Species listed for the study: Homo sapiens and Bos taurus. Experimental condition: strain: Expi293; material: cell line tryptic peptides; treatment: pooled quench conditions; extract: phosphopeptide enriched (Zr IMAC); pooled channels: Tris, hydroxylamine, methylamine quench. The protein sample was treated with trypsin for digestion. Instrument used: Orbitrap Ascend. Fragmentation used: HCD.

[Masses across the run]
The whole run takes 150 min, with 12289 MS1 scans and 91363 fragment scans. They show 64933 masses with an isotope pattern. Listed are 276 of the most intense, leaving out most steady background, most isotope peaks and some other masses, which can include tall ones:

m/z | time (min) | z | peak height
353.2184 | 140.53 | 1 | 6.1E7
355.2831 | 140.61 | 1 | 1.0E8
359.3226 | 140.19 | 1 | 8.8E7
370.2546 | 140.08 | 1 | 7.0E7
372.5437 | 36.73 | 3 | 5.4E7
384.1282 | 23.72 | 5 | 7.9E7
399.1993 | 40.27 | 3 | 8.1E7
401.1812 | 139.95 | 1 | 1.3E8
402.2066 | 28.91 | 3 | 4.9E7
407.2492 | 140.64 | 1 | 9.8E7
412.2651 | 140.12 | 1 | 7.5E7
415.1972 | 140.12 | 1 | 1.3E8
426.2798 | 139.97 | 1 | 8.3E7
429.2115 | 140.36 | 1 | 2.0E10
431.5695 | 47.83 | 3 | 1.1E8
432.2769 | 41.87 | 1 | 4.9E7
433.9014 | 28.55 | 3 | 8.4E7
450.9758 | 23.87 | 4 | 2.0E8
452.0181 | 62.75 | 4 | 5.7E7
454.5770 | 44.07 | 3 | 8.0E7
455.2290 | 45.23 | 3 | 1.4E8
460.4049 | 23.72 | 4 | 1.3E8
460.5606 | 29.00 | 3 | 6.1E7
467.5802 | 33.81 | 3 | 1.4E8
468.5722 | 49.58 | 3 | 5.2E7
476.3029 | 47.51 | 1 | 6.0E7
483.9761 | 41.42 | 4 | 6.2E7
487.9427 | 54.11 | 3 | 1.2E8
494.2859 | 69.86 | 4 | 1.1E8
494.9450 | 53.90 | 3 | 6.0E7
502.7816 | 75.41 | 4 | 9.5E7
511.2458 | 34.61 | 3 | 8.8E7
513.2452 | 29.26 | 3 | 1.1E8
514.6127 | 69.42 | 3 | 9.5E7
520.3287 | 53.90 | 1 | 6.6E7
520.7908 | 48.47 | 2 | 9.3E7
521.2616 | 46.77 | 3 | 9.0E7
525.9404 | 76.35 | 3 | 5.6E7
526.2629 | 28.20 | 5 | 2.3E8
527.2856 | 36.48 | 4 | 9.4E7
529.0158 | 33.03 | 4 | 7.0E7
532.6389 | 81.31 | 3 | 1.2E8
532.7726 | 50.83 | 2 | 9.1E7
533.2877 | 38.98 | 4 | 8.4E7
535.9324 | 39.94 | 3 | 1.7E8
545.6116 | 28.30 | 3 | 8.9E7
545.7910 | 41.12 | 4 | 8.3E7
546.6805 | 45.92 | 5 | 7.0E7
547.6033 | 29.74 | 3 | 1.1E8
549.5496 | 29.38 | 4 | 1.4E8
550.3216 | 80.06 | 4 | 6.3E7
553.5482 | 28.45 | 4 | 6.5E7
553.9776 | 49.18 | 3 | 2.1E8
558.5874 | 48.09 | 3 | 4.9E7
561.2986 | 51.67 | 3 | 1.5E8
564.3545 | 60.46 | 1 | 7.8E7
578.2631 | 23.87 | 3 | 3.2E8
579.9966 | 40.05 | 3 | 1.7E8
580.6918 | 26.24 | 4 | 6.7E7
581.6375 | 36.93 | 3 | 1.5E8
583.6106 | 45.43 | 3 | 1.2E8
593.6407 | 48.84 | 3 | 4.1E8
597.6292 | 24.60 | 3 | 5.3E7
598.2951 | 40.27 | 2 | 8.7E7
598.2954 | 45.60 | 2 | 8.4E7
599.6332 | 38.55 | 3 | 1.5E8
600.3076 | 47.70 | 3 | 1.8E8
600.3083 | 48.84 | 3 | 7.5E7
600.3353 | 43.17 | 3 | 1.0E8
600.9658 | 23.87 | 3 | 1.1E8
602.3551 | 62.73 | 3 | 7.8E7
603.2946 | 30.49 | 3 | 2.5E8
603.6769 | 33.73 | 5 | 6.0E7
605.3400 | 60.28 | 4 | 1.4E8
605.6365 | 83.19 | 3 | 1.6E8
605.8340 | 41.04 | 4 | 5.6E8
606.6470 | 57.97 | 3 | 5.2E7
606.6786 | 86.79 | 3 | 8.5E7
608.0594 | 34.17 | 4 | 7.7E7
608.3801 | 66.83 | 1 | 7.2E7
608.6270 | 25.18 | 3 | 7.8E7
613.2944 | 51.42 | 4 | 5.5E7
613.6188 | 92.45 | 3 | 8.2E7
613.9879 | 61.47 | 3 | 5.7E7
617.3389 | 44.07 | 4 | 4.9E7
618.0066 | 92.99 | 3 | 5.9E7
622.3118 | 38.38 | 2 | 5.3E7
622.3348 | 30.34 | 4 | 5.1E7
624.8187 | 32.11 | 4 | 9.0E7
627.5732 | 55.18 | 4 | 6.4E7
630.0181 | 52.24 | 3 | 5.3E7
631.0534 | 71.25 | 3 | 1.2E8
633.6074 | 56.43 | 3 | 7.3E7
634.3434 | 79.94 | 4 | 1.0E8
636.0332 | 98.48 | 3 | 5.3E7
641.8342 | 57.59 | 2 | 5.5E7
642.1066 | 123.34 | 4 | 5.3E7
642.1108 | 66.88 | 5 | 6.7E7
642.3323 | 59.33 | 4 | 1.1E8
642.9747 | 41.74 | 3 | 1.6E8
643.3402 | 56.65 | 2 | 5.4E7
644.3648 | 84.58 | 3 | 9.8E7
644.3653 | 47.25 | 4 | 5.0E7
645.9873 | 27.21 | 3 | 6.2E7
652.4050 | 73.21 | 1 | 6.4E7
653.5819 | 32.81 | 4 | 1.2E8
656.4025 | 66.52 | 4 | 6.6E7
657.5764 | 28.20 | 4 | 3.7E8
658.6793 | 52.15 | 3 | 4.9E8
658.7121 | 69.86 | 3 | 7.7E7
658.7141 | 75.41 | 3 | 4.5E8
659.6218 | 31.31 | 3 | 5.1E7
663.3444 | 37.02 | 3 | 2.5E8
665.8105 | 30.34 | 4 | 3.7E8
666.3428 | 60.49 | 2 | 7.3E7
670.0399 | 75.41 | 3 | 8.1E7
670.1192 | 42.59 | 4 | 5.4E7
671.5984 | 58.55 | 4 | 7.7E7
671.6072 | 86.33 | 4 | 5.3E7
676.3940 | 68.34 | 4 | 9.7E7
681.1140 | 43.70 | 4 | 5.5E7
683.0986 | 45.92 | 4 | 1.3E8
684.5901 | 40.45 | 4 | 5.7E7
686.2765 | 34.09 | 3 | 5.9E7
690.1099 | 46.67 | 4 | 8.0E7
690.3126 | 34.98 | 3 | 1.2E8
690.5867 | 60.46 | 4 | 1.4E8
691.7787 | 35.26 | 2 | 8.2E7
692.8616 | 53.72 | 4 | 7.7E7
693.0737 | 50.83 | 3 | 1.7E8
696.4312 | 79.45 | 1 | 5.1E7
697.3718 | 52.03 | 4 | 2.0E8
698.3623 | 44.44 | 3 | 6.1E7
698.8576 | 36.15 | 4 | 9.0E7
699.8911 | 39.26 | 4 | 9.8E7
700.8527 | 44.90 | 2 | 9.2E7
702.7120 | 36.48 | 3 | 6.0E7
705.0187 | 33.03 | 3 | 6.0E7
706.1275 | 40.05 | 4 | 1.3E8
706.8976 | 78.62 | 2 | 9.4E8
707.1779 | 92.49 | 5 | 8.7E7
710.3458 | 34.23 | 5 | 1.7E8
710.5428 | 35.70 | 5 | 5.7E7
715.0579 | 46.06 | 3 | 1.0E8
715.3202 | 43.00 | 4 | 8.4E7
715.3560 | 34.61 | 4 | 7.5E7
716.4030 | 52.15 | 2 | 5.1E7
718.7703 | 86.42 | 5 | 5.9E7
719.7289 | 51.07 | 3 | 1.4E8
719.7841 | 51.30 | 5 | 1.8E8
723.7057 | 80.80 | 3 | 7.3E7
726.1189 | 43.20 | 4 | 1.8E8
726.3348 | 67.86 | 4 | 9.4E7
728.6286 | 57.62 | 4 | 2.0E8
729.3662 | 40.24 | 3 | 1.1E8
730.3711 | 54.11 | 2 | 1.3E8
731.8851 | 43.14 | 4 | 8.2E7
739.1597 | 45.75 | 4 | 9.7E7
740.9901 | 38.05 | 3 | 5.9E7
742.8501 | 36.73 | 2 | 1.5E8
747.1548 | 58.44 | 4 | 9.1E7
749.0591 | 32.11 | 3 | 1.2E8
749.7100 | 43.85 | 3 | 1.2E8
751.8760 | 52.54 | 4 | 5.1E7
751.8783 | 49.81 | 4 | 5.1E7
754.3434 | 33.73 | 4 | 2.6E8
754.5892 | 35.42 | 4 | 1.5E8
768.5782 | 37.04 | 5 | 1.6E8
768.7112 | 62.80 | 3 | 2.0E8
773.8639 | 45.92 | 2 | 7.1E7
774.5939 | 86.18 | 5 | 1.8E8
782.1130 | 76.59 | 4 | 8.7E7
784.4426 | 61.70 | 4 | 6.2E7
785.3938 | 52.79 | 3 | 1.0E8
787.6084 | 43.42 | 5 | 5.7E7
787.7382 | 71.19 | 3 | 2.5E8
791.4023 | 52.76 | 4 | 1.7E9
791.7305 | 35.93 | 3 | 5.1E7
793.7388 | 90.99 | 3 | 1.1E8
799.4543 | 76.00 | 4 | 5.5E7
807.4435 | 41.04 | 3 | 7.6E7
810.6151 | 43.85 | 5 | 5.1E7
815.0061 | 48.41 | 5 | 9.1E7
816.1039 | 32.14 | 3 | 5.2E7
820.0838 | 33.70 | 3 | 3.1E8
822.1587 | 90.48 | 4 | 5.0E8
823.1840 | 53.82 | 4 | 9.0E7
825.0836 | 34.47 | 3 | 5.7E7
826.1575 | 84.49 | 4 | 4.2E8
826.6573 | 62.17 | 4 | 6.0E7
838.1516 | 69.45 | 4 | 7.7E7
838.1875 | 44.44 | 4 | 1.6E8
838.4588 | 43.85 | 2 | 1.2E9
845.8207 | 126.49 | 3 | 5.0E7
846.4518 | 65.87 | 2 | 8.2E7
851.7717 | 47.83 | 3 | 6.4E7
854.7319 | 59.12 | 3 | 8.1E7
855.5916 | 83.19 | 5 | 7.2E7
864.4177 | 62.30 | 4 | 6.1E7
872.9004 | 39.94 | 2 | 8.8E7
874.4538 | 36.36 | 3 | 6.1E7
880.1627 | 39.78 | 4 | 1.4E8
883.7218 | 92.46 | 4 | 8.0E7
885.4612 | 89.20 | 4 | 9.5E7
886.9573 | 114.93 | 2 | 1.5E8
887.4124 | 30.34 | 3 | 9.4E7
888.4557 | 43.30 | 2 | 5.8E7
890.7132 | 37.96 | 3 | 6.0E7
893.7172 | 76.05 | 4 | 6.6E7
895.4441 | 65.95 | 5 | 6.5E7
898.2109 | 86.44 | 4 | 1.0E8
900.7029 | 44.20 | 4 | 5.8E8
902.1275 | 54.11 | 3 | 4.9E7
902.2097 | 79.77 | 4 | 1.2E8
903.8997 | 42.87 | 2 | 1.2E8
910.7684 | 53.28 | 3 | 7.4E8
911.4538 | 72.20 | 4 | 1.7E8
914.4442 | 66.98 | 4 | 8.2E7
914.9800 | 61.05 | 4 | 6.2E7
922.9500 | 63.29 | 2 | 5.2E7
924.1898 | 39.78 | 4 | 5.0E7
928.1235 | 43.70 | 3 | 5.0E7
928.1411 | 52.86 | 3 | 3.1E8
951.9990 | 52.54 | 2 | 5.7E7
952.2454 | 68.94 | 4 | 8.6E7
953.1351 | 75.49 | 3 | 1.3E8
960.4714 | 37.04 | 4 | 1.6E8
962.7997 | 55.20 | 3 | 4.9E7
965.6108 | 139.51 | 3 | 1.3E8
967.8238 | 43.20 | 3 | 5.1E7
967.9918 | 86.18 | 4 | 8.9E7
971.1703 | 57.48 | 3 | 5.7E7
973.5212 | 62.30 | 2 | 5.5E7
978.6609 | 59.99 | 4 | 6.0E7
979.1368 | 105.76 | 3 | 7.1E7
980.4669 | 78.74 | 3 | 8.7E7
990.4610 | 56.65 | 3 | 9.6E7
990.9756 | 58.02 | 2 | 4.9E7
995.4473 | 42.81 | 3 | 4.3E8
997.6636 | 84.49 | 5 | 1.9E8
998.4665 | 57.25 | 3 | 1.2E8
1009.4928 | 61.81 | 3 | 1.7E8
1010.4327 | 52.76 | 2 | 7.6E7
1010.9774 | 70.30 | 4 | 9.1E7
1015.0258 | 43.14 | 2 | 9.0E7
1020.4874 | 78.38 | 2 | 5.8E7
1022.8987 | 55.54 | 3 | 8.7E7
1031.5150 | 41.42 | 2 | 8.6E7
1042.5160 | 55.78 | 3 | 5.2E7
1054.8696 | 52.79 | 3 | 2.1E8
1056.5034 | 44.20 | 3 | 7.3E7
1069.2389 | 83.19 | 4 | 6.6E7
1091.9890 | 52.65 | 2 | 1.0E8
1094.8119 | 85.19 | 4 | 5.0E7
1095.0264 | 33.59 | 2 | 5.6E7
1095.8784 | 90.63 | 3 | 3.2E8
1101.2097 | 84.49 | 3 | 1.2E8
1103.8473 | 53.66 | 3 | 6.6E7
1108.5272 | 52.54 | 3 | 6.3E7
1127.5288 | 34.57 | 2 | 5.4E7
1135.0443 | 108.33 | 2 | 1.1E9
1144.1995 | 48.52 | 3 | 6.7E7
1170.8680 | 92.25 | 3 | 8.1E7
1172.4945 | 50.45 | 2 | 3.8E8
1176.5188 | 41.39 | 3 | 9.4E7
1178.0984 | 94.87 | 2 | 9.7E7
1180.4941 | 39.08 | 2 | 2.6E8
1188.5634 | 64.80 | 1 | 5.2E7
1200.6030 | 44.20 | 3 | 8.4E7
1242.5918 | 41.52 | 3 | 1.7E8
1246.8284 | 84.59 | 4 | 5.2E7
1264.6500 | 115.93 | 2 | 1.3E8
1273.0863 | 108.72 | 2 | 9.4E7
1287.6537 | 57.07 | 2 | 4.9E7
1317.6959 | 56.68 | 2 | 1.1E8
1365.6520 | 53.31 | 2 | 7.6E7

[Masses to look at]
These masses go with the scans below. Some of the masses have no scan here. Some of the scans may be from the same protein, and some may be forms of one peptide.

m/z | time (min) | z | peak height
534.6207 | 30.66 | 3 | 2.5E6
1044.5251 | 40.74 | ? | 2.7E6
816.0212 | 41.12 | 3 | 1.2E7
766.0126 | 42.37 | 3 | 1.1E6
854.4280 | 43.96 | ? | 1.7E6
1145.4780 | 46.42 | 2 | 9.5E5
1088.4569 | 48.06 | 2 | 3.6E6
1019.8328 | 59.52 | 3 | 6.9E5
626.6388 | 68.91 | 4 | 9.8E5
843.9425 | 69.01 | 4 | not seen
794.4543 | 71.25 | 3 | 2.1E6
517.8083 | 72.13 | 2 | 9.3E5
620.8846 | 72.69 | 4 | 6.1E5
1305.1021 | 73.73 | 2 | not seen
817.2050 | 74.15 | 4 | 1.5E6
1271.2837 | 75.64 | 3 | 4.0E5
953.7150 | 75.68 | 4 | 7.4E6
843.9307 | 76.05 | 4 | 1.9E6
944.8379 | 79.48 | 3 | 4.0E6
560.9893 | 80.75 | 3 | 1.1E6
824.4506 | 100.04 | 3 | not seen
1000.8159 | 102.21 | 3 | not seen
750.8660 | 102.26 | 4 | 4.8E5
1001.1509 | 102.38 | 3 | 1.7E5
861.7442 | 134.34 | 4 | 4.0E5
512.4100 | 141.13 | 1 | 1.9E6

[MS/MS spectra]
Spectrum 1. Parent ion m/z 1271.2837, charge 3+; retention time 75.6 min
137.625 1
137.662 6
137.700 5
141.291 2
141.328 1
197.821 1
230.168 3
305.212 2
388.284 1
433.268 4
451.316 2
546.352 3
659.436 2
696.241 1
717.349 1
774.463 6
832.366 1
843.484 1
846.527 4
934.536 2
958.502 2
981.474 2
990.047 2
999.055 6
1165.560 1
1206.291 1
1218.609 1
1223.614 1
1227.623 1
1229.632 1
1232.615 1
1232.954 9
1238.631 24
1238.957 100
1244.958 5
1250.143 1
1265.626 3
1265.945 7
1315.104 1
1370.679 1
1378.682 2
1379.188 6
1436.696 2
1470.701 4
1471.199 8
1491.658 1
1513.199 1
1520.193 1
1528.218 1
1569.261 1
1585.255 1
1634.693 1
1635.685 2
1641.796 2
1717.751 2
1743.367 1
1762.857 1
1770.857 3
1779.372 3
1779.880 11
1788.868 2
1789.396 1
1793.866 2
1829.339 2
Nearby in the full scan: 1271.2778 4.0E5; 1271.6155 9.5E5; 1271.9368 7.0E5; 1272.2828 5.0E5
Call: (+304.21)-QLLDS(+79.97)DEEQEEDEGRNRAPELGAPGIQK(+304.21) (prob. 90%)
Identified fragments: 305.212: tag ion, 433.268: b1, 451.316: y1, 546.352: b2, 659.436: b3, 774.463: b4, 843.484: b5-H3PO4, 846.527: y5, 934.536: y15(2+), 958.502: b6-H3PO4, 990.047: y16-H2O(2+), 999.055: y16(2+), 1238.631: parent-H3PO4(3+), 1238.957: parent-H3PO4(3+) M+1, 1378.682: y22(2+), 1379.188: y22(2+) M+1, 1470.701: y24-H3PO4(2+), 1471.199: y24-H3PO4(2+) M+1, 1528.218: y25-H3PO4(2+), 1717.751: b12-H3PO4

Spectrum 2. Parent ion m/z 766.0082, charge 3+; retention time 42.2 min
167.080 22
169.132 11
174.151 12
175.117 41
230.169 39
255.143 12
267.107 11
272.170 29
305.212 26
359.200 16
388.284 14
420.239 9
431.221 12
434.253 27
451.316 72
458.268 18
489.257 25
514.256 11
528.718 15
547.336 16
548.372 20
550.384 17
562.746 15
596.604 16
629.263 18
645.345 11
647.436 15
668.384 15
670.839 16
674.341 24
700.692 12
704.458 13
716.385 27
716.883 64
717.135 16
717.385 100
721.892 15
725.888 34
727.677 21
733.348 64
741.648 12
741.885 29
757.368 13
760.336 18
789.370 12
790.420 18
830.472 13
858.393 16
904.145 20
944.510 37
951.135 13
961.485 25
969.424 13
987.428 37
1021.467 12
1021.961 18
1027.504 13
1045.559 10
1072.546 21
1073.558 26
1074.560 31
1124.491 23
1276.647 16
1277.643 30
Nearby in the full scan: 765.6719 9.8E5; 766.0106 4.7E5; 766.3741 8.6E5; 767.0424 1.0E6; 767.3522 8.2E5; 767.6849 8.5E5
Call: unidentified

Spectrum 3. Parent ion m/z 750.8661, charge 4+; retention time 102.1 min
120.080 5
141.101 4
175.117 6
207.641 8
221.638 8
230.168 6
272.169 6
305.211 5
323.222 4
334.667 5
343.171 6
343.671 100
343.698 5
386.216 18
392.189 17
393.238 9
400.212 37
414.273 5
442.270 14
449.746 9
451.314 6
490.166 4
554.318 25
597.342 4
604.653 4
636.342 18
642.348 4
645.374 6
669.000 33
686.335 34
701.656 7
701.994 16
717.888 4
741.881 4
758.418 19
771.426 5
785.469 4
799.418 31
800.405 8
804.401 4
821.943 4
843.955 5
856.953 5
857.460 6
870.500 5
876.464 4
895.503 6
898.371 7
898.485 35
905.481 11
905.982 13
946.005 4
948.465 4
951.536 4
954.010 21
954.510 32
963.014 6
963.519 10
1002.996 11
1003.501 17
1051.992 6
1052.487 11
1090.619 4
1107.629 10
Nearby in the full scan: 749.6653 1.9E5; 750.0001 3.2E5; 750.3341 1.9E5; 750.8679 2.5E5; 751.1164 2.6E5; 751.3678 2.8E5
Call: (+304.21)-HEDLVPPAGS(+79.97)PELS(+79.97)PPQPLFRPR (prob. 90%)
Identified fragments: 120.080: immonium F, 175.117: y1, 221.638: b1(2+), 272.169: y2, 305.211: tag ion, 334.667: b3-H2O(2+), 343.671: b3(2+), 393.238: y6(2+), 400.212: b4(2+), 414.273: a1, 442.270: b1, 449.746: b5(2+), 490.166: int. S(+79.97)PPQ, 554.318: y9(2+), 645.374: y11-H3PO4(2+), 686.335: b3, 701.656: y18(3+), 701.994: y18(3+) M+1, 758.418: y13-H3PO4(2+), 771.426: a4, 785.469: y6, 799.418: b4, 898.485: b5, 1002.996: y18-H3PO4(2+), 1003.501: y18-H3PO4(2+) M+1, 1051.992: y18(2+), 1052.487: y18(2+) M+1, 1107.629: y9

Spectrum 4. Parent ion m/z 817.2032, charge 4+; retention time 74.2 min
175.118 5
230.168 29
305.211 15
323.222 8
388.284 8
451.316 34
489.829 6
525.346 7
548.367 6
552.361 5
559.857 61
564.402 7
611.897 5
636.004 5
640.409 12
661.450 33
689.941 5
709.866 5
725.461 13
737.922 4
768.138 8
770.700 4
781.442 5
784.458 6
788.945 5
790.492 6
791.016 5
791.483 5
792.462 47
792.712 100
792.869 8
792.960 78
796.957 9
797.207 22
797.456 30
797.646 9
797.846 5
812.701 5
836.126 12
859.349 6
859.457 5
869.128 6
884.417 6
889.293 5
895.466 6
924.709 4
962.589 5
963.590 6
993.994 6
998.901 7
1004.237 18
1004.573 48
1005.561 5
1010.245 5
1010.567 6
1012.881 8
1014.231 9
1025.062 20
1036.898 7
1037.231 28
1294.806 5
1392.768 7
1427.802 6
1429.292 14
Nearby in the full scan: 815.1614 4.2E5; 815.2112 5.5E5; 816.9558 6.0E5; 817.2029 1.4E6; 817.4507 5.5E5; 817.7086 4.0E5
Call: (+304.21)-K(+304.21)AGLAS(+79.97)PEEEDAVGK(+304.21)EPLK(+304.21) with an M+1 precursor (prob. 99%)
Identified fragments: 305.211: tag ion, 451.316: y1, 489.829: b4(2+), 525.346: b5(2+), 559.857: b6-H3PO4(2+), 564.402: y2, 611.897: y5(2+), 640.409: y6(2+), 661.450: y3, 689.941: y7(2+), 725.461: y8(2+), 790.492: y4, 792.462: parent-H3PO4(4+), 792.712: parent-H3PO4(4+) M+1, 792.960: parent-H3PO4(4+) M+2, 812.701: parent-NH3(4+), 859.457: b11-H3PO4(2+), 1025.062: y13(2+)

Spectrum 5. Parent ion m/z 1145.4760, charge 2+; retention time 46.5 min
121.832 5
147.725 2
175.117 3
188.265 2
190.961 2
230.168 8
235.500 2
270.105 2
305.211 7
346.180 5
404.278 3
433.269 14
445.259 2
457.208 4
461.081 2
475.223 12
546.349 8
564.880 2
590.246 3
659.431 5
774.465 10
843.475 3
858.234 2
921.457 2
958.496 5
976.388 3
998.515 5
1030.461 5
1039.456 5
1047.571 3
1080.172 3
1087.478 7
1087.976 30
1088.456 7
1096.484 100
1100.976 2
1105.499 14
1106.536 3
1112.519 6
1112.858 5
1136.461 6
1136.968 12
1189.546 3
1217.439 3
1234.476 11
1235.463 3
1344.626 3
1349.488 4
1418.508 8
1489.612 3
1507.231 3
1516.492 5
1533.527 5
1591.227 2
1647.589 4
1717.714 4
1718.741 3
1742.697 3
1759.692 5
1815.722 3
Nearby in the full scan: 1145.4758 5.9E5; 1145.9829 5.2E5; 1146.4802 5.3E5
Relative to scan 1, the neutral mass is about 1521.89 Da lighter. Recurring here: that scan's b1, b2, b3 and b4.
Call: (+304.21)-QLLDS(+79.97)DEEQEEDEGRN (prob. 99%)
Identified fragments: 305.211: tag ion, 346.180: y3, 433.269: b1, 457.208: y4-H2O, 475.223: y4, 546.349: b2, 590.246: y5, 659.431: b3, 774.465: b4, 843.475: b5-H3PO4, 958.496: b6-H3PO4, 976.388: y8, 1030.461: b15-H3PO4(2+), 1039.456: b6-NH3, 1096.484: parent-H3PO4(2+), 1136.461: parent-H2O(2+), 1136.968: parent-NH3(2+), 1217.439: y10-NH3, 1234.476: y10, 1344.626: b9-H3PO4, 1349.488: y11, 1418.508: y12-H3PO4, 1516.492: y12, 1533.527: y13-H3PO4, 1759.692: y15-H3PO4, 1815.722: b12

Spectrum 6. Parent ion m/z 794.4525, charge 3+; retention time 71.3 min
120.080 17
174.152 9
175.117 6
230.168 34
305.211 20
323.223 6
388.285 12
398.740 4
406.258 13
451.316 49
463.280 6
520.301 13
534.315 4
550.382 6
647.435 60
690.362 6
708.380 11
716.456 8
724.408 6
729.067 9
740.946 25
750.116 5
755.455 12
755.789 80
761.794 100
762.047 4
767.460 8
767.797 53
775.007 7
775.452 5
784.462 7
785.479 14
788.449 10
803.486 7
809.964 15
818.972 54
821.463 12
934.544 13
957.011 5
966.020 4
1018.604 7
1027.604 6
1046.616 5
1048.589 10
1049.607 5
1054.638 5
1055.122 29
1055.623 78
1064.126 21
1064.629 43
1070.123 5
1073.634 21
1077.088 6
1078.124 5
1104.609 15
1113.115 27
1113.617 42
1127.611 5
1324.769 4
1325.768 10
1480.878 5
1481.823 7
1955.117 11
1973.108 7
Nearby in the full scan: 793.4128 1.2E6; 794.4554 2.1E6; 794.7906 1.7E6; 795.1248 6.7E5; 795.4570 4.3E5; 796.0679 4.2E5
Call: (+304.21)-TGASSLLNK(+304.21)SS(+79.97)PVK(+304.21) (prob. 95%)
Identified fragments: 305.211: tag ion, 406.258: b1, 451.316: y1, 463.280: b2, 534.315: b3, 550.382: y2, 647.435: y3, 690.362: b5-H2O, 708.380: b5, 716.456: y4-H3PO4, 724.408: y7(2+), 740.946: b9(2+), 761.794: parent-H3PO4(3+), 775.452: b10-H2O(2+), 784.462: b10(2+), 788.449: parent-H2O(3+), 803.486: y5-H3PO4, 818.972: b11-H3PO4(2+), 821.463: b6, 934.544: b7, 957.011: b13-H2O(2+), 966.020: b13(2+), 1048.589: b8, 1480.878: b9

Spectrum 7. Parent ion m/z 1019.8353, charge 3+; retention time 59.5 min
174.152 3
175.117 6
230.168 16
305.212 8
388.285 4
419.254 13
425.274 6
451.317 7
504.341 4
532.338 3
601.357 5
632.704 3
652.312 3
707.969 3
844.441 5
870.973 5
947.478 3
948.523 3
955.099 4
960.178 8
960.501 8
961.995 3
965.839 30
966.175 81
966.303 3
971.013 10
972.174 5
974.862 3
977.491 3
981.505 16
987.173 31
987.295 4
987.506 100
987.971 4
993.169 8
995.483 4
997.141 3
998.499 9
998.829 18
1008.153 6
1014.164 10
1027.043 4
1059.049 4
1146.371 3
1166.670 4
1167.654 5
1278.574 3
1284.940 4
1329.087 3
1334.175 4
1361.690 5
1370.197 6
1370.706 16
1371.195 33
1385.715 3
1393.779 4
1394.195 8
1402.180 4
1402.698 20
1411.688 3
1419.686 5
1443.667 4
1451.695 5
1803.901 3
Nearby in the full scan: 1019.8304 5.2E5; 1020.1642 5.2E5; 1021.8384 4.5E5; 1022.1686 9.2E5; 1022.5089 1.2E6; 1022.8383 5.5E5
Call: (+304.21)-NIS(+79.97)QDM(+15.99)TQTSGTNLTSEELRK(+304.21) (prob. 85%) / none of these (prob. 15%)
Identified fragments: 305.212: tag ion, 419.254: b1, 425.274: y4(2+), 451.317: y1, 504.341: a2, 532.338: b2, 601.357: b3-H3PO4, 844.441: b5-H3PO4, 987.173: parent-H3PO4(3+), 987.506: parent-H3PO4(3+) M+1, 998.499: parent-CH4SO(3+), 998.829: parent-CH4SO(3+) M+1, 1014.164: parent-NH3(3+), 1166.670: y7, 1393.779: y9

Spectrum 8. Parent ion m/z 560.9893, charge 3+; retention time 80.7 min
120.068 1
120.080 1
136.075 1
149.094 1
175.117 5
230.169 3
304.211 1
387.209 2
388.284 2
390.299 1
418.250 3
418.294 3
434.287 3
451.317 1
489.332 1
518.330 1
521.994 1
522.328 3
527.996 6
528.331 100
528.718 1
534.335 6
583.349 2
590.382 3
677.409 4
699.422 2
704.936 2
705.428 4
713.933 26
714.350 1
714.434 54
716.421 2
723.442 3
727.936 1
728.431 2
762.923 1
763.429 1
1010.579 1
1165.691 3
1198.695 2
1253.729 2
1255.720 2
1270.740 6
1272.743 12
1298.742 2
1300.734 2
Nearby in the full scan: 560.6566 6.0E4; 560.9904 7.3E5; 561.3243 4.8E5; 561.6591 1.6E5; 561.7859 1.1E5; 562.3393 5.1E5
Call: (+304.21)-IATGS(+79.97)FLK(+304.21)R (prob. 95%) / (+304.21)-IAT(+79.97)GSFLK(+304.21)R (prob. 5%)
The doubt is over which residue is modified.
Identified fragments, assuming the first: 120.080: immonium F, 175.117: y1, 304.211: y2(2+), 390.299: a1, 418.294: b1, 434.287: y4(2+), 489.332: b2, 528.331: parent-H3PO4(3+), 583.349: y8-H3PO4(2+), 590.382: b3, 704.936: b8-H3PO4(2+), 716.421: b5-H3PO4, 1165.691: y8-H3PO4

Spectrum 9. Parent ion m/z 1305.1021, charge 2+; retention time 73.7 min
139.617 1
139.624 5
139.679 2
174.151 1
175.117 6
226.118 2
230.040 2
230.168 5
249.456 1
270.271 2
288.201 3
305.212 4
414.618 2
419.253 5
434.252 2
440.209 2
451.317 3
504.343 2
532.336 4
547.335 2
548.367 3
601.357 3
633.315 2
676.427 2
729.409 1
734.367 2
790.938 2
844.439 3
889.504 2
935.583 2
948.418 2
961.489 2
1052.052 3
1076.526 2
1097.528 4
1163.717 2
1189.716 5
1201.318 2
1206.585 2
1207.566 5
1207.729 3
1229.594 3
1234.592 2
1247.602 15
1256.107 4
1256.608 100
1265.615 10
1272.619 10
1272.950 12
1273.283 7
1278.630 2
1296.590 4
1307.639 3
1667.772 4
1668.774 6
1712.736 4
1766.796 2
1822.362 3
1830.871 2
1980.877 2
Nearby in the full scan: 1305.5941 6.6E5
Call: (+304.21)-NIS(+79.97)QDMTQTSGTNLTSEELR (prob. 99%)
Identified fragments: 175.117: y1, 288.201: y2, 305.212: tag ion, 419.253: b1, 504.343: a2, 532.336: b2, 601.357: b3-H3PO4, 633.315: y5, 729.409: b4-H3PO4, 734.367: y6, 844.439: b5-H3PO4, 961.489: y8, 1076.526: b7-H3PO4, 1206.585: y11, 1256.107: parent-H3PO4(2+), 1296.590: parent-NH3(2+), 1307.639: y12, 1667.772: y15, 1668.774: y15 M+1

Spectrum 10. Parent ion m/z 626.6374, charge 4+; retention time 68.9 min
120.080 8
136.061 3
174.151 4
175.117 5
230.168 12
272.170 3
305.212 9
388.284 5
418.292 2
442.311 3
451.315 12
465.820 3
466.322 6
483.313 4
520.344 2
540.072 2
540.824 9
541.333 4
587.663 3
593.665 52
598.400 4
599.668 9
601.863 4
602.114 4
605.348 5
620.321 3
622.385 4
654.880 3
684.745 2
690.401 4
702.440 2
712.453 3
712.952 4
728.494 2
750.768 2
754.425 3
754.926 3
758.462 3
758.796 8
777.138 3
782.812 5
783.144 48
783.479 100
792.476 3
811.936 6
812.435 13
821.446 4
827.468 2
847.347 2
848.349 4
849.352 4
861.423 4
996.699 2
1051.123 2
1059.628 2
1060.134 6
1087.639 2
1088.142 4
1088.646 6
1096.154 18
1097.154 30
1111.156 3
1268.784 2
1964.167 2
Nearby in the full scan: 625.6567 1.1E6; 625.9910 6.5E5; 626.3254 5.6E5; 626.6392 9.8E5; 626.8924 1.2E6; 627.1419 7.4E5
Call: (+304.21)-LK(+304.21)DDEVAQLK(+304.21)K(+304.21) (prob. 90%)
Identified fragments: 305.212: tag ion, 418.292: b1, 442.311: y2(2+), 451.315: y1, 483.313: b3(2+), 540.824: b4(2+), 598.400: y5(2+), 605.348: b5(2+), 622.385: parent-NH3(4+), 654.880: b6(2+), 690.401: b7(2+), 712.453: y7(2+), 712.952: y7(2+) M+1, 754.425: b8(2+), 754.926: b8(2+) M+1, 996.699: y3

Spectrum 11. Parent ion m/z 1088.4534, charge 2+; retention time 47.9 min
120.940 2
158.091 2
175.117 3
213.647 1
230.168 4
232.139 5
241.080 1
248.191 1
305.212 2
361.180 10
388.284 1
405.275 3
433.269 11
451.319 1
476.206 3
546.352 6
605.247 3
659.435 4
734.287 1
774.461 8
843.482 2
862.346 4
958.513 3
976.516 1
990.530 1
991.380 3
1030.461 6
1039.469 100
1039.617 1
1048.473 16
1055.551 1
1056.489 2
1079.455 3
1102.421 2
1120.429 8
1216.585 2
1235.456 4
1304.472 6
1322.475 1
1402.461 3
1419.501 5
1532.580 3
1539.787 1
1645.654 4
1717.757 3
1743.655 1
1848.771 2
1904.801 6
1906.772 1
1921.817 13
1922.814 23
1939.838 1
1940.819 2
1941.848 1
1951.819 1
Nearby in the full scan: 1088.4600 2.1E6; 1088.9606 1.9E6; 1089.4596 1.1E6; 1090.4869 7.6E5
Against scan 5, this peptide measures about 114.05 Da lighter. The peaks in common include that scan's b1, b2, b3 and b4. Moved by the same mass: that scan's y3 to 232.139 (y2 here), y4 to 361.180 (y3 here), y5 to 476.206 (y4 here), y8 to 862.346 (y7 here), y10 to 1120.429 (y9 here).
Call: (+304.21)-QLLDS(+79.97)DEEQEEDEGR (prob. 99%)
Identified fragments: 158.091: y1-NH3, 175.117: y1, 232.139: y2, 305.212: tag ion, 361.180: y3, 405.275: a1, 433.269: b1, 476.206: y4, 546.352: b2, 605.247: y5, 659.435: b3, 734.287: y6, 774.461: b4, 843.482: b5-H3PO4, 862.346: y7, 958.513: b6-H3PO4, 991.380: y8, 1039.469: parent-H3PO4(2+), 1056.489: b6, 1079.455: parent-H2O(2+), 1102.421: y9-H2O, 1120.429: y9, 1216.585: b8-H3PO4, 1235.456: y10, 1304.472: y11-H3PO4, 1402.461: y11, 1419.501: y12-H3PO4, 1532.580: y13-H3PO4, 1645.654: y14-H3PO4, 1717.757: b12-H3PO4, 1743.655: y14

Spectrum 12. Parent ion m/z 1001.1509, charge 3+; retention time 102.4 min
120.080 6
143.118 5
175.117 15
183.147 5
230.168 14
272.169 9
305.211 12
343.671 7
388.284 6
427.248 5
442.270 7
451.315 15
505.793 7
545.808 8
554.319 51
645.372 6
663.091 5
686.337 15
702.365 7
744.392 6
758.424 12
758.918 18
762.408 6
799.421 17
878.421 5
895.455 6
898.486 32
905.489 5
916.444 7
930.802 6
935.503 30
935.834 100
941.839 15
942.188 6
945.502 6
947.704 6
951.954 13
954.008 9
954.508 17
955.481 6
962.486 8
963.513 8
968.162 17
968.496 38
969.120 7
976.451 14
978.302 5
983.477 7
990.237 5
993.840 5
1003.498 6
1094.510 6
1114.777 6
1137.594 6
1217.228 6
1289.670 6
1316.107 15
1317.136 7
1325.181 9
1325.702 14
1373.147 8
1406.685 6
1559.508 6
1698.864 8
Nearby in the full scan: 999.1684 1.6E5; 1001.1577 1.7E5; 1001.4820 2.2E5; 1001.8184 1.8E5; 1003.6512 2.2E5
Call: (+304.21)-HEDLVPPAGS(+79.97)PELS(+79.97)PPQPLFRPR with an M+1 precursor (prob. 90%)
Identified fragments: 120.080: immonium F, 175.117: y1, 272.169: y2, 305.211: tag ion, 343.671: b3(2+), 442.270: b1, 505.793: y8(2+), 545.808: y9-NH3(2+), 554.319: y9(2+), 645.372: y11-H3PO4(2+), 686.337: b3, 758.424: y13-H3PO4(2+), 799.421: b4, 898.486: b5, 968.162: parent-H3PO4(3+), 968.496: parent-H3PO4(3+) M+1, 1289.670: b10-H3PO4

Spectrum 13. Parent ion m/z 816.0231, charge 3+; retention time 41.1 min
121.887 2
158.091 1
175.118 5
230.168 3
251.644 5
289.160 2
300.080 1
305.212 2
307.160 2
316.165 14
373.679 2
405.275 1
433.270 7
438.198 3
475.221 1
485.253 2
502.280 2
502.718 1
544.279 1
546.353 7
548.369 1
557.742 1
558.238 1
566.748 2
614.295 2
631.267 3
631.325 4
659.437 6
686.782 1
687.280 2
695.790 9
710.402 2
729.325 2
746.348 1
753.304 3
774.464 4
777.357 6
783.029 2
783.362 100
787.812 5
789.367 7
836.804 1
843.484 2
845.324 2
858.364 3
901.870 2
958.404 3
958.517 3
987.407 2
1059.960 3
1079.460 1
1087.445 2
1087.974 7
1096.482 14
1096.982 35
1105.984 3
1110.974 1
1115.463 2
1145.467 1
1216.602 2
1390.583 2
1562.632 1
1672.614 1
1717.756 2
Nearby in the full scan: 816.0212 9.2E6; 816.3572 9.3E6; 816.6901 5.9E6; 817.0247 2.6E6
Compared with scan 5, this peptide measures about 156.11 Da heavier. Shared peaks include that scan's b1, b2, b3 and b4. Moved by the same mass: scan 5's y3 to 502.280 (y4 here), y4 to 631.325 (y5 here), y5 to 746.348 (y6 here), y10 to 1390.583 (y11 here).
Call: (+304.21)-QLLDS(+79.97)DEEQEEDEGRNR (prob. 99%)
Identified fragments: 158.091: y1-NH3, 175.118: y1, 251.644: y4(2+), 289.160: y2, 305.212: tag ion, 307.160: y5-H2O(2+), 316.165: y5(2+), 373.679: y6(2+), 405.275: a1, 433.270: b1, 438.198: y7(2+), 485.253: y4-NH3, 502.280: y4, 502.718: y8(2+), 546.353: b2, 557.742: y9-H2O(2+), 558.238: y9-NH3(2+), 566.748: y9(2+), 614.295: y5-NH3, 631.267: y10(2+), 631.325: y5, 659.437: b3, 686.782: y11-H2O(2+), 687.280: y11-NH3(2+), 695.790: y11(2+), 729.325: y6-NH3, 746.348: y6, 753.304: y12(2+), 774.464: b4, 783.362: parent-H3PO4(3+), 787.812: y13-H3PO4(2+), 836.804: y13(2+), 843.484: b5-H3PO4, 845.324: y14-H3PO4(2+), 858.364: y7-NH3, 901.870: y15-H3PO4(2+), 958.404: y16-H3PO4(2+), 958.517: b6-H3PO4, 987.407: y8-NH3, 1079.460: b15(2+), 1115.463: y9-NH3, 1216.602: b8-H3PO4, 1390.583: y11, 1717.756: b12-H3PO4

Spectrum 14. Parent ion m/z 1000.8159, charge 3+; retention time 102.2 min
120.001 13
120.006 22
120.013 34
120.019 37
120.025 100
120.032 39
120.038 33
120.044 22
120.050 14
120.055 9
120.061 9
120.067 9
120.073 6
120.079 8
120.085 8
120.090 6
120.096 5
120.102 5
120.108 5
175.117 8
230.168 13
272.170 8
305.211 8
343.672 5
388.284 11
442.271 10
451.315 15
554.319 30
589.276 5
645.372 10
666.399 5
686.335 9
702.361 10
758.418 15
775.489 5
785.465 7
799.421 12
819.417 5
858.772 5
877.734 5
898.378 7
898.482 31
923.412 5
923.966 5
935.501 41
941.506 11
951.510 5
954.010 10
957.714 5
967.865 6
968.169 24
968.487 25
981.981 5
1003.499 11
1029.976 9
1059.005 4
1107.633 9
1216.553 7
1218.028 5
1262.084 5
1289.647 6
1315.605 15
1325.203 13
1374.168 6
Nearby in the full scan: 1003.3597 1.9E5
Same neutral mass as scan 3, at another charge and at about the same time. Recurring here: scan 3's b3(2+), b4, b5, y1, y2, y6, y9 and y9(2+).
Call: (+304.21)-HEDLVPPAGS(+79.97)PELS(+79.97)PPQPLFRPR (prob. 90%)
Identified fragments: 120.079: immonium F, 175.117: y1, 272.170: y2, 305.211: tag ion, 343.672: b3(2+), 442.271: b1, 554.319: y9(2+), 645.372: y11-H3PO4(2+), 686.335: b3, 758.418: y13-H3PO4(2+), 785.465: y6, 799.421: b4, 898.482: b5, 968.169: parent-H3PO4(3+), 1107.633: y9

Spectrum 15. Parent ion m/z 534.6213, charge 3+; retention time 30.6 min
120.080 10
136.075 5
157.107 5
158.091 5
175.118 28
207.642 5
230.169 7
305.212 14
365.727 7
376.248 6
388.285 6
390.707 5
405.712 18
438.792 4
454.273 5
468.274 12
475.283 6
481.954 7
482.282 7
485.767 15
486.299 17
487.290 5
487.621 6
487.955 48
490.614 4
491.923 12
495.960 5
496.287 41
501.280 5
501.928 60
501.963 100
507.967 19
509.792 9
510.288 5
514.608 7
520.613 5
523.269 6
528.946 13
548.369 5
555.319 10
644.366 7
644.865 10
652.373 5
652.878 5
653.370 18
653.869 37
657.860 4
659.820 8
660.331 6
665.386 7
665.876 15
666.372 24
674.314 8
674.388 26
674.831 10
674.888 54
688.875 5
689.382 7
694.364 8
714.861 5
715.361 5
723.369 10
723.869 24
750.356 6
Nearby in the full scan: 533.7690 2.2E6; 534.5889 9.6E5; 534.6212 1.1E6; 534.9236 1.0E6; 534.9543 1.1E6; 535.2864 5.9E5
Call: (+304.21)-AFNRRS(+79.97)PLTR (prob. 90%)
Identified fragments: 120.080: immonium F, 157.107: y1-H2O, 158.091: y1-NH3, 175.118: y1, 305.212: tag ion, 376.248: b1, 475.283: b5(2+), 486.299: y4, 501.963: parent-H3PO4(3+), 509.792: b6-H3PO4(2+), 528.946: parent-NH3(3+), 555.319: y5-H3PO4, 665.386: b9-H3PO4(2+)

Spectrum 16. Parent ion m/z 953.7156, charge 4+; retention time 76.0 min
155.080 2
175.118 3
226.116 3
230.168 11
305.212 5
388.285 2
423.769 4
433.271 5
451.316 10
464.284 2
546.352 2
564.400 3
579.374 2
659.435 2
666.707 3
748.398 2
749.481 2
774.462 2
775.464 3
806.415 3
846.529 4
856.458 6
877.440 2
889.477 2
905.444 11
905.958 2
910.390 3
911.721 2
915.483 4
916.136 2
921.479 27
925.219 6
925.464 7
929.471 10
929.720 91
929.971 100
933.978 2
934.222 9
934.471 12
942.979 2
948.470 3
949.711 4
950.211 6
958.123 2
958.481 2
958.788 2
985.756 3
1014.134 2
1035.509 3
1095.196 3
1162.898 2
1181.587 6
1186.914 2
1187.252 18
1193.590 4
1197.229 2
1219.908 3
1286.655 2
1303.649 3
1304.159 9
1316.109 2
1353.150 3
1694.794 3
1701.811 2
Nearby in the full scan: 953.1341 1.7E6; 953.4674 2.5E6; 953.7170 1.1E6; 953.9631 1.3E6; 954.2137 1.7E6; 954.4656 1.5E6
Same neutral mass as scan 1, in a different charge state and at about the same time. Shared peaks include scan 1's b1, b2, b3, b4, y1 and y5.
Call: (+304.21)-QLLDS(+79.97)DEEQEEDEGRNRAPELGAPGIQK(+304.21) (prob. 90%)
Identified fragments: 305.212: tag ion, 423.769: y5(2+), 433.271: b1, 451.316: y1, 546.352: b2, 579.374: y2, 659.435: b3, 749.481: y4, 774.462: b4, 846.529: y5

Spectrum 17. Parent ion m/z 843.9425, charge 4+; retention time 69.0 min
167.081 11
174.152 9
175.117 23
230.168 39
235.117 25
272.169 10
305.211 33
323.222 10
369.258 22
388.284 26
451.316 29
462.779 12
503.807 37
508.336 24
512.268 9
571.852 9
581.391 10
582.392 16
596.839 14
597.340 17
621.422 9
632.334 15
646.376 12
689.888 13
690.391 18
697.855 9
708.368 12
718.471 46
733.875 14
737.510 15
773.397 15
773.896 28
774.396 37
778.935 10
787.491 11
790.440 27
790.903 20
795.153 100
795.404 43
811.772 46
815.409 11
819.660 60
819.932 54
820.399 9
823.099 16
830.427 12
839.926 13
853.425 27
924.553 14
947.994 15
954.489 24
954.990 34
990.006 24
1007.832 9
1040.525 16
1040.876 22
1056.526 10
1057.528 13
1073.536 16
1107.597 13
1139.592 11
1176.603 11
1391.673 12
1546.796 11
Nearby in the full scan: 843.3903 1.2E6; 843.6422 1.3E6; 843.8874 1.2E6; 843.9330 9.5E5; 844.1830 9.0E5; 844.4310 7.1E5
Call: (+304.21)-K(+304.21)PGDGEVSPSTEDAPFQHS(+79.97)PLGK(+304.21) (prob. 90%)
Identified fragments: 305.211: tag ion, 369.258: b1(2+), 451.316: y1, 462.779: y6-H3PO4(2+), 503.807: b4(2+), 508.336: y2, 596.839: b6(2+), 597.340: b6(2+) M+1, 621.422: y3, 646.376: b7(2+), 689.888: b8(2+), 690.391: b8(2+) M+1, 697.855: y9(2+), 718.471: y4, 737.510: b1, 787.491: y5-H3PO4, 924.553: y6-H3PO4, 954.489: b13(2+), 954.990: b13(2+) M+1, 990.006: b14(2+)

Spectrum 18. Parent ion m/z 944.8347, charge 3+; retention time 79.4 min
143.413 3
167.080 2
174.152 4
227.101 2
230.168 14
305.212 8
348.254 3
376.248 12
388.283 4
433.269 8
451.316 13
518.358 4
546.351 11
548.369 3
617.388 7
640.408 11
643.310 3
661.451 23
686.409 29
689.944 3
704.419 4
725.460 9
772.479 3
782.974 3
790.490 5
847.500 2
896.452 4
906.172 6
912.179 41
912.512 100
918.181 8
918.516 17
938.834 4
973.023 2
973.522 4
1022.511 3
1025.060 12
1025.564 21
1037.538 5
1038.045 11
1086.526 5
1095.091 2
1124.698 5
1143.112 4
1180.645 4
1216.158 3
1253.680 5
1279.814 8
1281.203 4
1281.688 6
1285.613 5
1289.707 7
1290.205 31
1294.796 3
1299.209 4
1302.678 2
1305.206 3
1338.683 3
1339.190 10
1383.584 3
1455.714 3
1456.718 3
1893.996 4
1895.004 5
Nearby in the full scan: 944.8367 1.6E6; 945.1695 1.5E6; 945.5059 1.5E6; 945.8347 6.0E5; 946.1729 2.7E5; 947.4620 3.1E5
Call: (+304.21)-AGLAS(+79.97)PEEEDAVGK(+304.21)EPLK(+304.21) (prob. 99%)
Identified fragments: 227.101: int. PE, 305.212: tag ion, 348.254: a1, 376.248: b1, 433.269: b2, 451.316: y1, 518.358: a3, 546.351: b3, 617.388: b4, 640.408: y6(2+), 661.451: y3, 686.409: b5-H3PO4, 689.944: y7(2+), 725.460: y8(2+), 772.479: y4-H2O, 782.974: y9(2+), 790.490: y4, 847.500: y10(2+), 912.179: parent-H3PO4(3+), 912.512: parent-H3PO4(3+) M+1, 938.834: parent-H2O(3+), 973.023: b14-H3PO4(2+), 973.522: b14-H3PO4(2+) M+1, 1025.060: y13(2+), 1025.564: y13(2+) M+1, 1037.538: b15-H3PO4(2+), 1038.045: b15-H3PO4(2+) M+1, 1086.526: b15(2+), 1095.091: y15-H3PO4(2+), 1279.814: y6, 1285.613: b10-H3PO4, 1383.584: b10, 1455.714: b12-H3PO4, 1456.718: b12-H3PO4 M+1

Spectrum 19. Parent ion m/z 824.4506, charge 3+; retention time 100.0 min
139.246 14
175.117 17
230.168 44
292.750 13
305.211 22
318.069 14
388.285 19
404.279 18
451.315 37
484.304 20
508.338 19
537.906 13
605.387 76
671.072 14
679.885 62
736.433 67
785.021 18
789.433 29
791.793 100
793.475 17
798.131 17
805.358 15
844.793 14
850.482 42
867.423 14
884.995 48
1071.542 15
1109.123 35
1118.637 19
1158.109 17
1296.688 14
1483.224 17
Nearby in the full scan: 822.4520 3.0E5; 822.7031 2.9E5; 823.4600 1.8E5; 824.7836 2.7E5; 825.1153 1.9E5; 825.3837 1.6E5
Call: (+304.21)-TK(+304.21)EVYELLDS(+79.97)PGK(+304.21) (prob. 99%)
Identified fragments: 305.211: tag ion, 451.315: y1, 484.304: b3(2+), 508.338: y2, 605.387: y3, 679.885: b6(2+), 736.433: b7(2+), 789.433: y5-H3PO4, 791.793: parent-H3PO4(3+), 850.482: b9(2+), 884.995: b10-H3PO4(2+)

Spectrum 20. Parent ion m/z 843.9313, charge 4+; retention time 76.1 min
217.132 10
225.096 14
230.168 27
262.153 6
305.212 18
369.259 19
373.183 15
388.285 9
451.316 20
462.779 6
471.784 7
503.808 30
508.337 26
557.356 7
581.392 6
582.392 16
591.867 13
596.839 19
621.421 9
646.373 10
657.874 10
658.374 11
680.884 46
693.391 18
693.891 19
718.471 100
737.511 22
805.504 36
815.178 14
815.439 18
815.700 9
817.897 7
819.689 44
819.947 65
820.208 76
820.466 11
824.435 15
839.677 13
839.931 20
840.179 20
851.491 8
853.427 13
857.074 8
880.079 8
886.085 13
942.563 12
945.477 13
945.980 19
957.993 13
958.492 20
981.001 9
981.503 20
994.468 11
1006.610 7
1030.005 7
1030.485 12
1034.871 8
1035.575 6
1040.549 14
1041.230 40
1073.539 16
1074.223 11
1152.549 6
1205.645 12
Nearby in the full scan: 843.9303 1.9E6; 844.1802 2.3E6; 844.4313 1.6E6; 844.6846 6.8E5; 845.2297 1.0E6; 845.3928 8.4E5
Same precursor as scan 17, but 7 min later. A modification may sit on another residue here, which would move the fragments between the two sites. Shared peaks include scan 17's b1(2+), b4(2+), b6(2+), b7(2+), y1, y2, y3 and y4.
Call: (+304.21)-K(+304.21)PGDGEVS(+79.97)PSTEDAPFQHSPLGK(+304.21) (prob. 99%)
Identified fragments: 225.096: int. HS, 305.212: tag ion, 369.259: b1(2+), 373.183: int. PFQ, 451.316: y1, 462.779: y6-H2O(2+), 471.784: y6(2+), 503.808: b4(2+), 508.337: y2, 596.839: b6(2+), 621.421: y3, 646.373: b7(2+), 657.874: y9(2+), 658.374: y9(2+) M+1, 680.884: b8-H3PO4(2+), 693.391: y10(2+), 693.891: y10(2+) M+1, 718.471: y4, 737.511: b1, 805.504: y5, 839.677: parent-NH3(4+), 839.931: parent-NH3(4+) M+1, 840.179: parent-NH3(4+) M+2, 942.563: y6, 945.477: b13-H3PO4(2+), 945.980: b13-H3PO4(2+) M+1, 957.993: y15(2+), 958.492: y15(2+) M+1, 981.001: b14-H3PO4(2+), 981.503: b14-H3PO4(2+) M+1, 994.468: b13(2+), 1006.610: b4

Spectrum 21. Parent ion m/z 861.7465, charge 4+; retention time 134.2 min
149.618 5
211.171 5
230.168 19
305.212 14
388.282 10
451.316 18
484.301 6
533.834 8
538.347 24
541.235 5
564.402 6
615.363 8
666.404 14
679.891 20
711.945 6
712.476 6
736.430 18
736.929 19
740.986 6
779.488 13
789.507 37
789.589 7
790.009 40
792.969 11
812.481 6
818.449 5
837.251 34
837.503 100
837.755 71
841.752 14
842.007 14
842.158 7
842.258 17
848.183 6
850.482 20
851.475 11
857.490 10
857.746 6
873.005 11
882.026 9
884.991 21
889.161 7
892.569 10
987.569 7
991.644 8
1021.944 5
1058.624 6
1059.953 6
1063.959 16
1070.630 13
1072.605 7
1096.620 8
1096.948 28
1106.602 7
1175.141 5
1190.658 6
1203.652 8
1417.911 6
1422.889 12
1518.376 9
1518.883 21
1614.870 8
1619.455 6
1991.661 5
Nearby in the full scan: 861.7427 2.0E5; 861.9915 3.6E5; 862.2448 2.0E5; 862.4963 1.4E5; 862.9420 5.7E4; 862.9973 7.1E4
Against scan 19, the neutral mass is about 972.63 Da heavier. The peaks in common include that scan's b3(2+), b6(2+), b7(2+), b9(2+) and y1.
Call: (+304.21)-TK(+304.21)EVYELLDS(+79.97)PGK(+304.21)VLLQSK(+304.21) (prob. 99%)
Identified fragments: 305.212: tag ion, 451.316: y1, 484.301: b3(2+), 533.834: b4(2+), 538.347: y2, 615.363: b5(2+), 666.404: y3, 679.891: b6(2+), 712.476: y7(2+), 736.430: b7(2+), 736.929: b7(2+) M+1, 740.986: y8(2+), 779.488: y4, 789.507: y9(2+), 790.009: y9(2+) M+1, 792.969: b8(2+), 818.449: b13(3+), 837.251: parent-H3PO4(4+), 837.503: parent-H3PO4(4+) M+1, 837.755: parent-H3PO4(4+) M+2, 850.482: b9(2+), 851.475: b14(3+), 857.490: parent-NH3(4+), 857.746: parent-NH3(4+) M+1, 873.005: y10(2+), 884.991: b10-H3PO4(2+), 889.161: b15(3+), 892.569: y5, 991.644: y6

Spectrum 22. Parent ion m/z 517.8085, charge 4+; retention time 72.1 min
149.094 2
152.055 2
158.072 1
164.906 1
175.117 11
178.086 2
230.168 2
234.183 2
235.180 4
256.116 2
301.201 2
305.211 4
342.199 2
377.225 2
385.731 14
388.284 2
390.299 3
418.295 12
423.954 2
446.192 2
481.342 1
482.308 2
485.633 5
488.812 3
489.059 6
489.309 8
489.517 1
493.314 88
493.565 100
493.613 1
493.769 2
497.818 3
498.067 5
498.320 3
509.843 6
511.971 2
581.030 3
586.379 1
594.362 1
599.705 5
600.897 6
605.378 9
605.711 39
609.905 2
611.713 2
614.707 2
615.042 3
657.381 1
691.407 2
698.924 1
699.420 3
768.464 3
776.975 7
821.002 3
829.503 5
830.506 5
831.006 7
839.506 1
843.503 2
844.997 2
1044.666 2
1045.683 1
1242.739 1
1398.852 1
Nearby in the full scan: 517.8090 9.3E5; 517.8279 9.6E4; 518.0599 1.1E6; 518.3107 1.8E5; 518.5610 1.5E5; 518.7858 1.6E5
Call: (+304.21)-IPAK(+304.21)LS(+79.97)PTQLRR (prob. 65%) / none of these (prob. 35%)
Identified fragments: 175.117: y1, 305.211: tag ion, 385.731: y6(2+), 390.299: a1, 418.295: b1, 493.314: parent-H3PO4(4+), 493.565: parent-H3PO4(4+) M+1, 509.843: b4(2+), 586.379: b3, 600.897: b6-H3PO4(2+), 776.975: y11-H3PO4(2+)

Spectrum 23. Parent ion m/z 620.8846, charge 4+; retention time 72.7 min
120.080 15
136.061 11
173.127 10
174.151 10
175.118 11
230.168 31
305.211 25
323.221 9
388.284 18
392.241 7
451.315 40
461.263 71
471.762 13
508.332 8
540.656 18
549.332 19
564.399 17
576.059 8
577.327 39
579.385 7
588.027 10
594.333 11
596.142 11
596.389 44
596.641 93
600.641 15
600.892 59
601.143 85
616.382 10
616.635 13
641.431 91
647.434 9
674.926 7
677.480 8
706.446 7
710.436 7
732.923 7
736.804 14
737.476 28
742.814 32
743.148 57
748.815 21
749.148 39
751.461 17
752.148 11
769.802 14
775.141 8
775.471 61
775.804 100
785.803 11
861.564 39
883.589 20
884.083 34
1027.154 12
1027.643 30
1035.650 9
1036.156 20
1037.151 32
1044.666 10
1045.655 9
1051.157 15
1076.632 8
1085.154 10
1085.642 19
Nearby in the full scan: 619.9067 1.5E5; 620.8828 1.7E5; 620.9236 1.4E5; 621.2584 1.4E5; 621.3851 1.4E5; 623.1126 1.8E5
Call: (+304.21)-SS(+79.97)PVK(+304.21)K(+304.21)PSLLK(+304.21) (prob. 98%)
Identified fragments: 305.211: tag ion, 392.241: b1, 451.315: y1, 461.263: b2-H3PO4, 540.656: b6(3+), 564.399: y2, 576.059: y7(3+), 594.333: b5(2+), 596.389: parent-H3PO4(4+), 596.641: parent-H3PO4(4+) M+1, 616.382: parent-H2O(4+), 616.635: parent-H2O(4+) M+1, 641.431: y9(3+), 647.434: y6(2+), 677.480: y3, 861.564: y5

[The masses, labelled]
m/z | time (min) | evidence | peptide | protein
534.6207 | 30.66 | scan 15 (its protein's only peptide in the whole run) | (+304.21)-AFNRRS(+79.97)PLTR | ZNF460 (rests on one peptide)
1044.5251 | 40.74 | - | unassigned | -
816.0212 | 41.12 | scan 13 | (+304.21)-QLLDS(+79.97)DEEQEEDEGRNR | TIMELESS
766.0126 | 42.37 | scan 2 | unassigned | -
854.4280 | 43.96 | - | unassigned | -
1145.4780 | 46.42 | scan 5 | (+304.21)-QLLDS(+79.97)DEEQEEDEGRN | TIMELESS
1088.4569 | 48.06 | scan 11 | (+304.21)-QLLDS(+79.97)DEEQEEDEGR | TIMELESS
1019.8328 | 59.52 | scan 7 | (+304.21)-NIS(+79.97)QDM(+15.99)TQTSGTNLTSEELRK(+304.21) | ATXN3
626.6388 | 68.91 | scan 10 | (+304.21)-LK(+304.21)DDEVAQLK(+304.21)K(+304.21) | LDHB
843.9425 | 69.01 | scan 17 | (+304.21)-K(+304.21)PGDGEVSPSTEDAPFQHS(+79.97)PLGK(+304.21) | MCM3AP
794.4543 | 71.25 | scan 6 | (+304.21)-TGASSLLNK(+304.21)SS(+79.97)PVK(+304.21) | MCM3AP
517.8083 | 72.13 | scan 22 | (+304.21)-IPAK(+304.21)LS(+79.97)PTQLRR (uncertain) | TIMELESS, if the peptide is right
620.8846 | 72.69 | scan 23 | (+304.21)-SS(+79.97)PVK(+304.21)K(+304.21)PSLLK(+304.21) | MCM3AP
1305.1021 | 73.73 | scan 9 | (+304.21)-NIS(+79.97)QDMTQTSGTNLTSEELR | ATXN3
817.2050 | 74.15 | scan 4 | (+304.21)-K(+304.21)AGLAS(+79.97)PEEEDAVGK(+304.21)EPLK(+304.21) with an M+1 precursor | TIMELESS
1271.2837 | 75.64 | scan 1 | (+304.21)-QLLDS(+79.97)DEEQEEDEGRNRAPELGAPGIQK(+304.21) | TIMELESS
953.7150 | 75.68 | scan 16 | (+304.21)-QLLDS(+79.97)DEEQEEDEGRNRAPELGAPGIQK(+304.21) | TIMELESS
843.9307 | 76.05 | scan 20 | (+304.21)-K(+304.21)PGDGEVS(+79.97)PSTEDAPFQHSPLGK(+304.21) | MCM3AP
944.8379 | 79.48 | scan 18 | (+304.21)-AGLAS(+79.97)PEEEDAVGK(+304.21)EPLK(+304.21) | TIMELESS
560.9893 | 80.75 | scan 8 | (+304.21)-IATGS(+79.97)FLK(+304.21)R (site uncertain) | PAICS
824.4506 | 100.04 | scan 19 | (+304.21)-TK(+304.21)EVYELLDS(+79.97)PGK(+304.21) | PAICS
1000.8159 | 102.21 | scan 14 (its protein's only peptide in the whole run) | (+304.21)-HEDLVPPAGS(+79.97)PELS(+79.97)PPQPLFRPR | SETD1B (rests on one peptide)
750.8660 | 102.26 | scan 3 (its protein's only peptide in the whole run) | (+304.21)-HEDLVPPAGS(+79.97)PELS(+79.97)PPQPLFRPR | SETD1B (rests on one peptide)
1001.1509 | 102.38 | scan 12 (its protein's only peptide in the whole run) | (+304.21)-HEDLVPPAGS(+79.97)PELS(+79.97)PPQPLFRPR with an M+1 precursor | SETD1B (rests on one peptide)
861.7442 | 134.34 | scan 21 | (+304.21)-TK(+304.21)EVYELLDS(+79.97)PGK(+304.21)VLLQSK(+304.21) | PAICS
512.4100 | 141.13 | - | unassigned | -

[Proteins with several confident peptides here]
- Scans 1, 4, 5, 11, 13, 16 and 18: 6 peptides of Protein timeless homolog (TIMELESS, Q9UNS1). These scans cover residues 1144-1162 and 1169-1196 of its 1208 residues. Scan 22 may belong here too.
- Scans 6, 17, 20 and 23: 3 peptides of Germinal-center associated nuclear protein (MCM3AP, O60318). These scans cover residues 520-542 and 547-566 of its 1980 residues.
- Scans 7 and 9: 2 peptides of Ataxin-3 (ATXN3, P54252). These scans cover residues 263-283 of its 361 residues.
- Scans 8, 19 and 21: 3 peptides of Bifunctional phosphoribosylaminoimidazole carboxylase/phosphoribosylaminoimidazole succinocarboxamide synthetase (PAICS, P22234). These scans cover residues 18-36 and 103-111 of its 425 residues.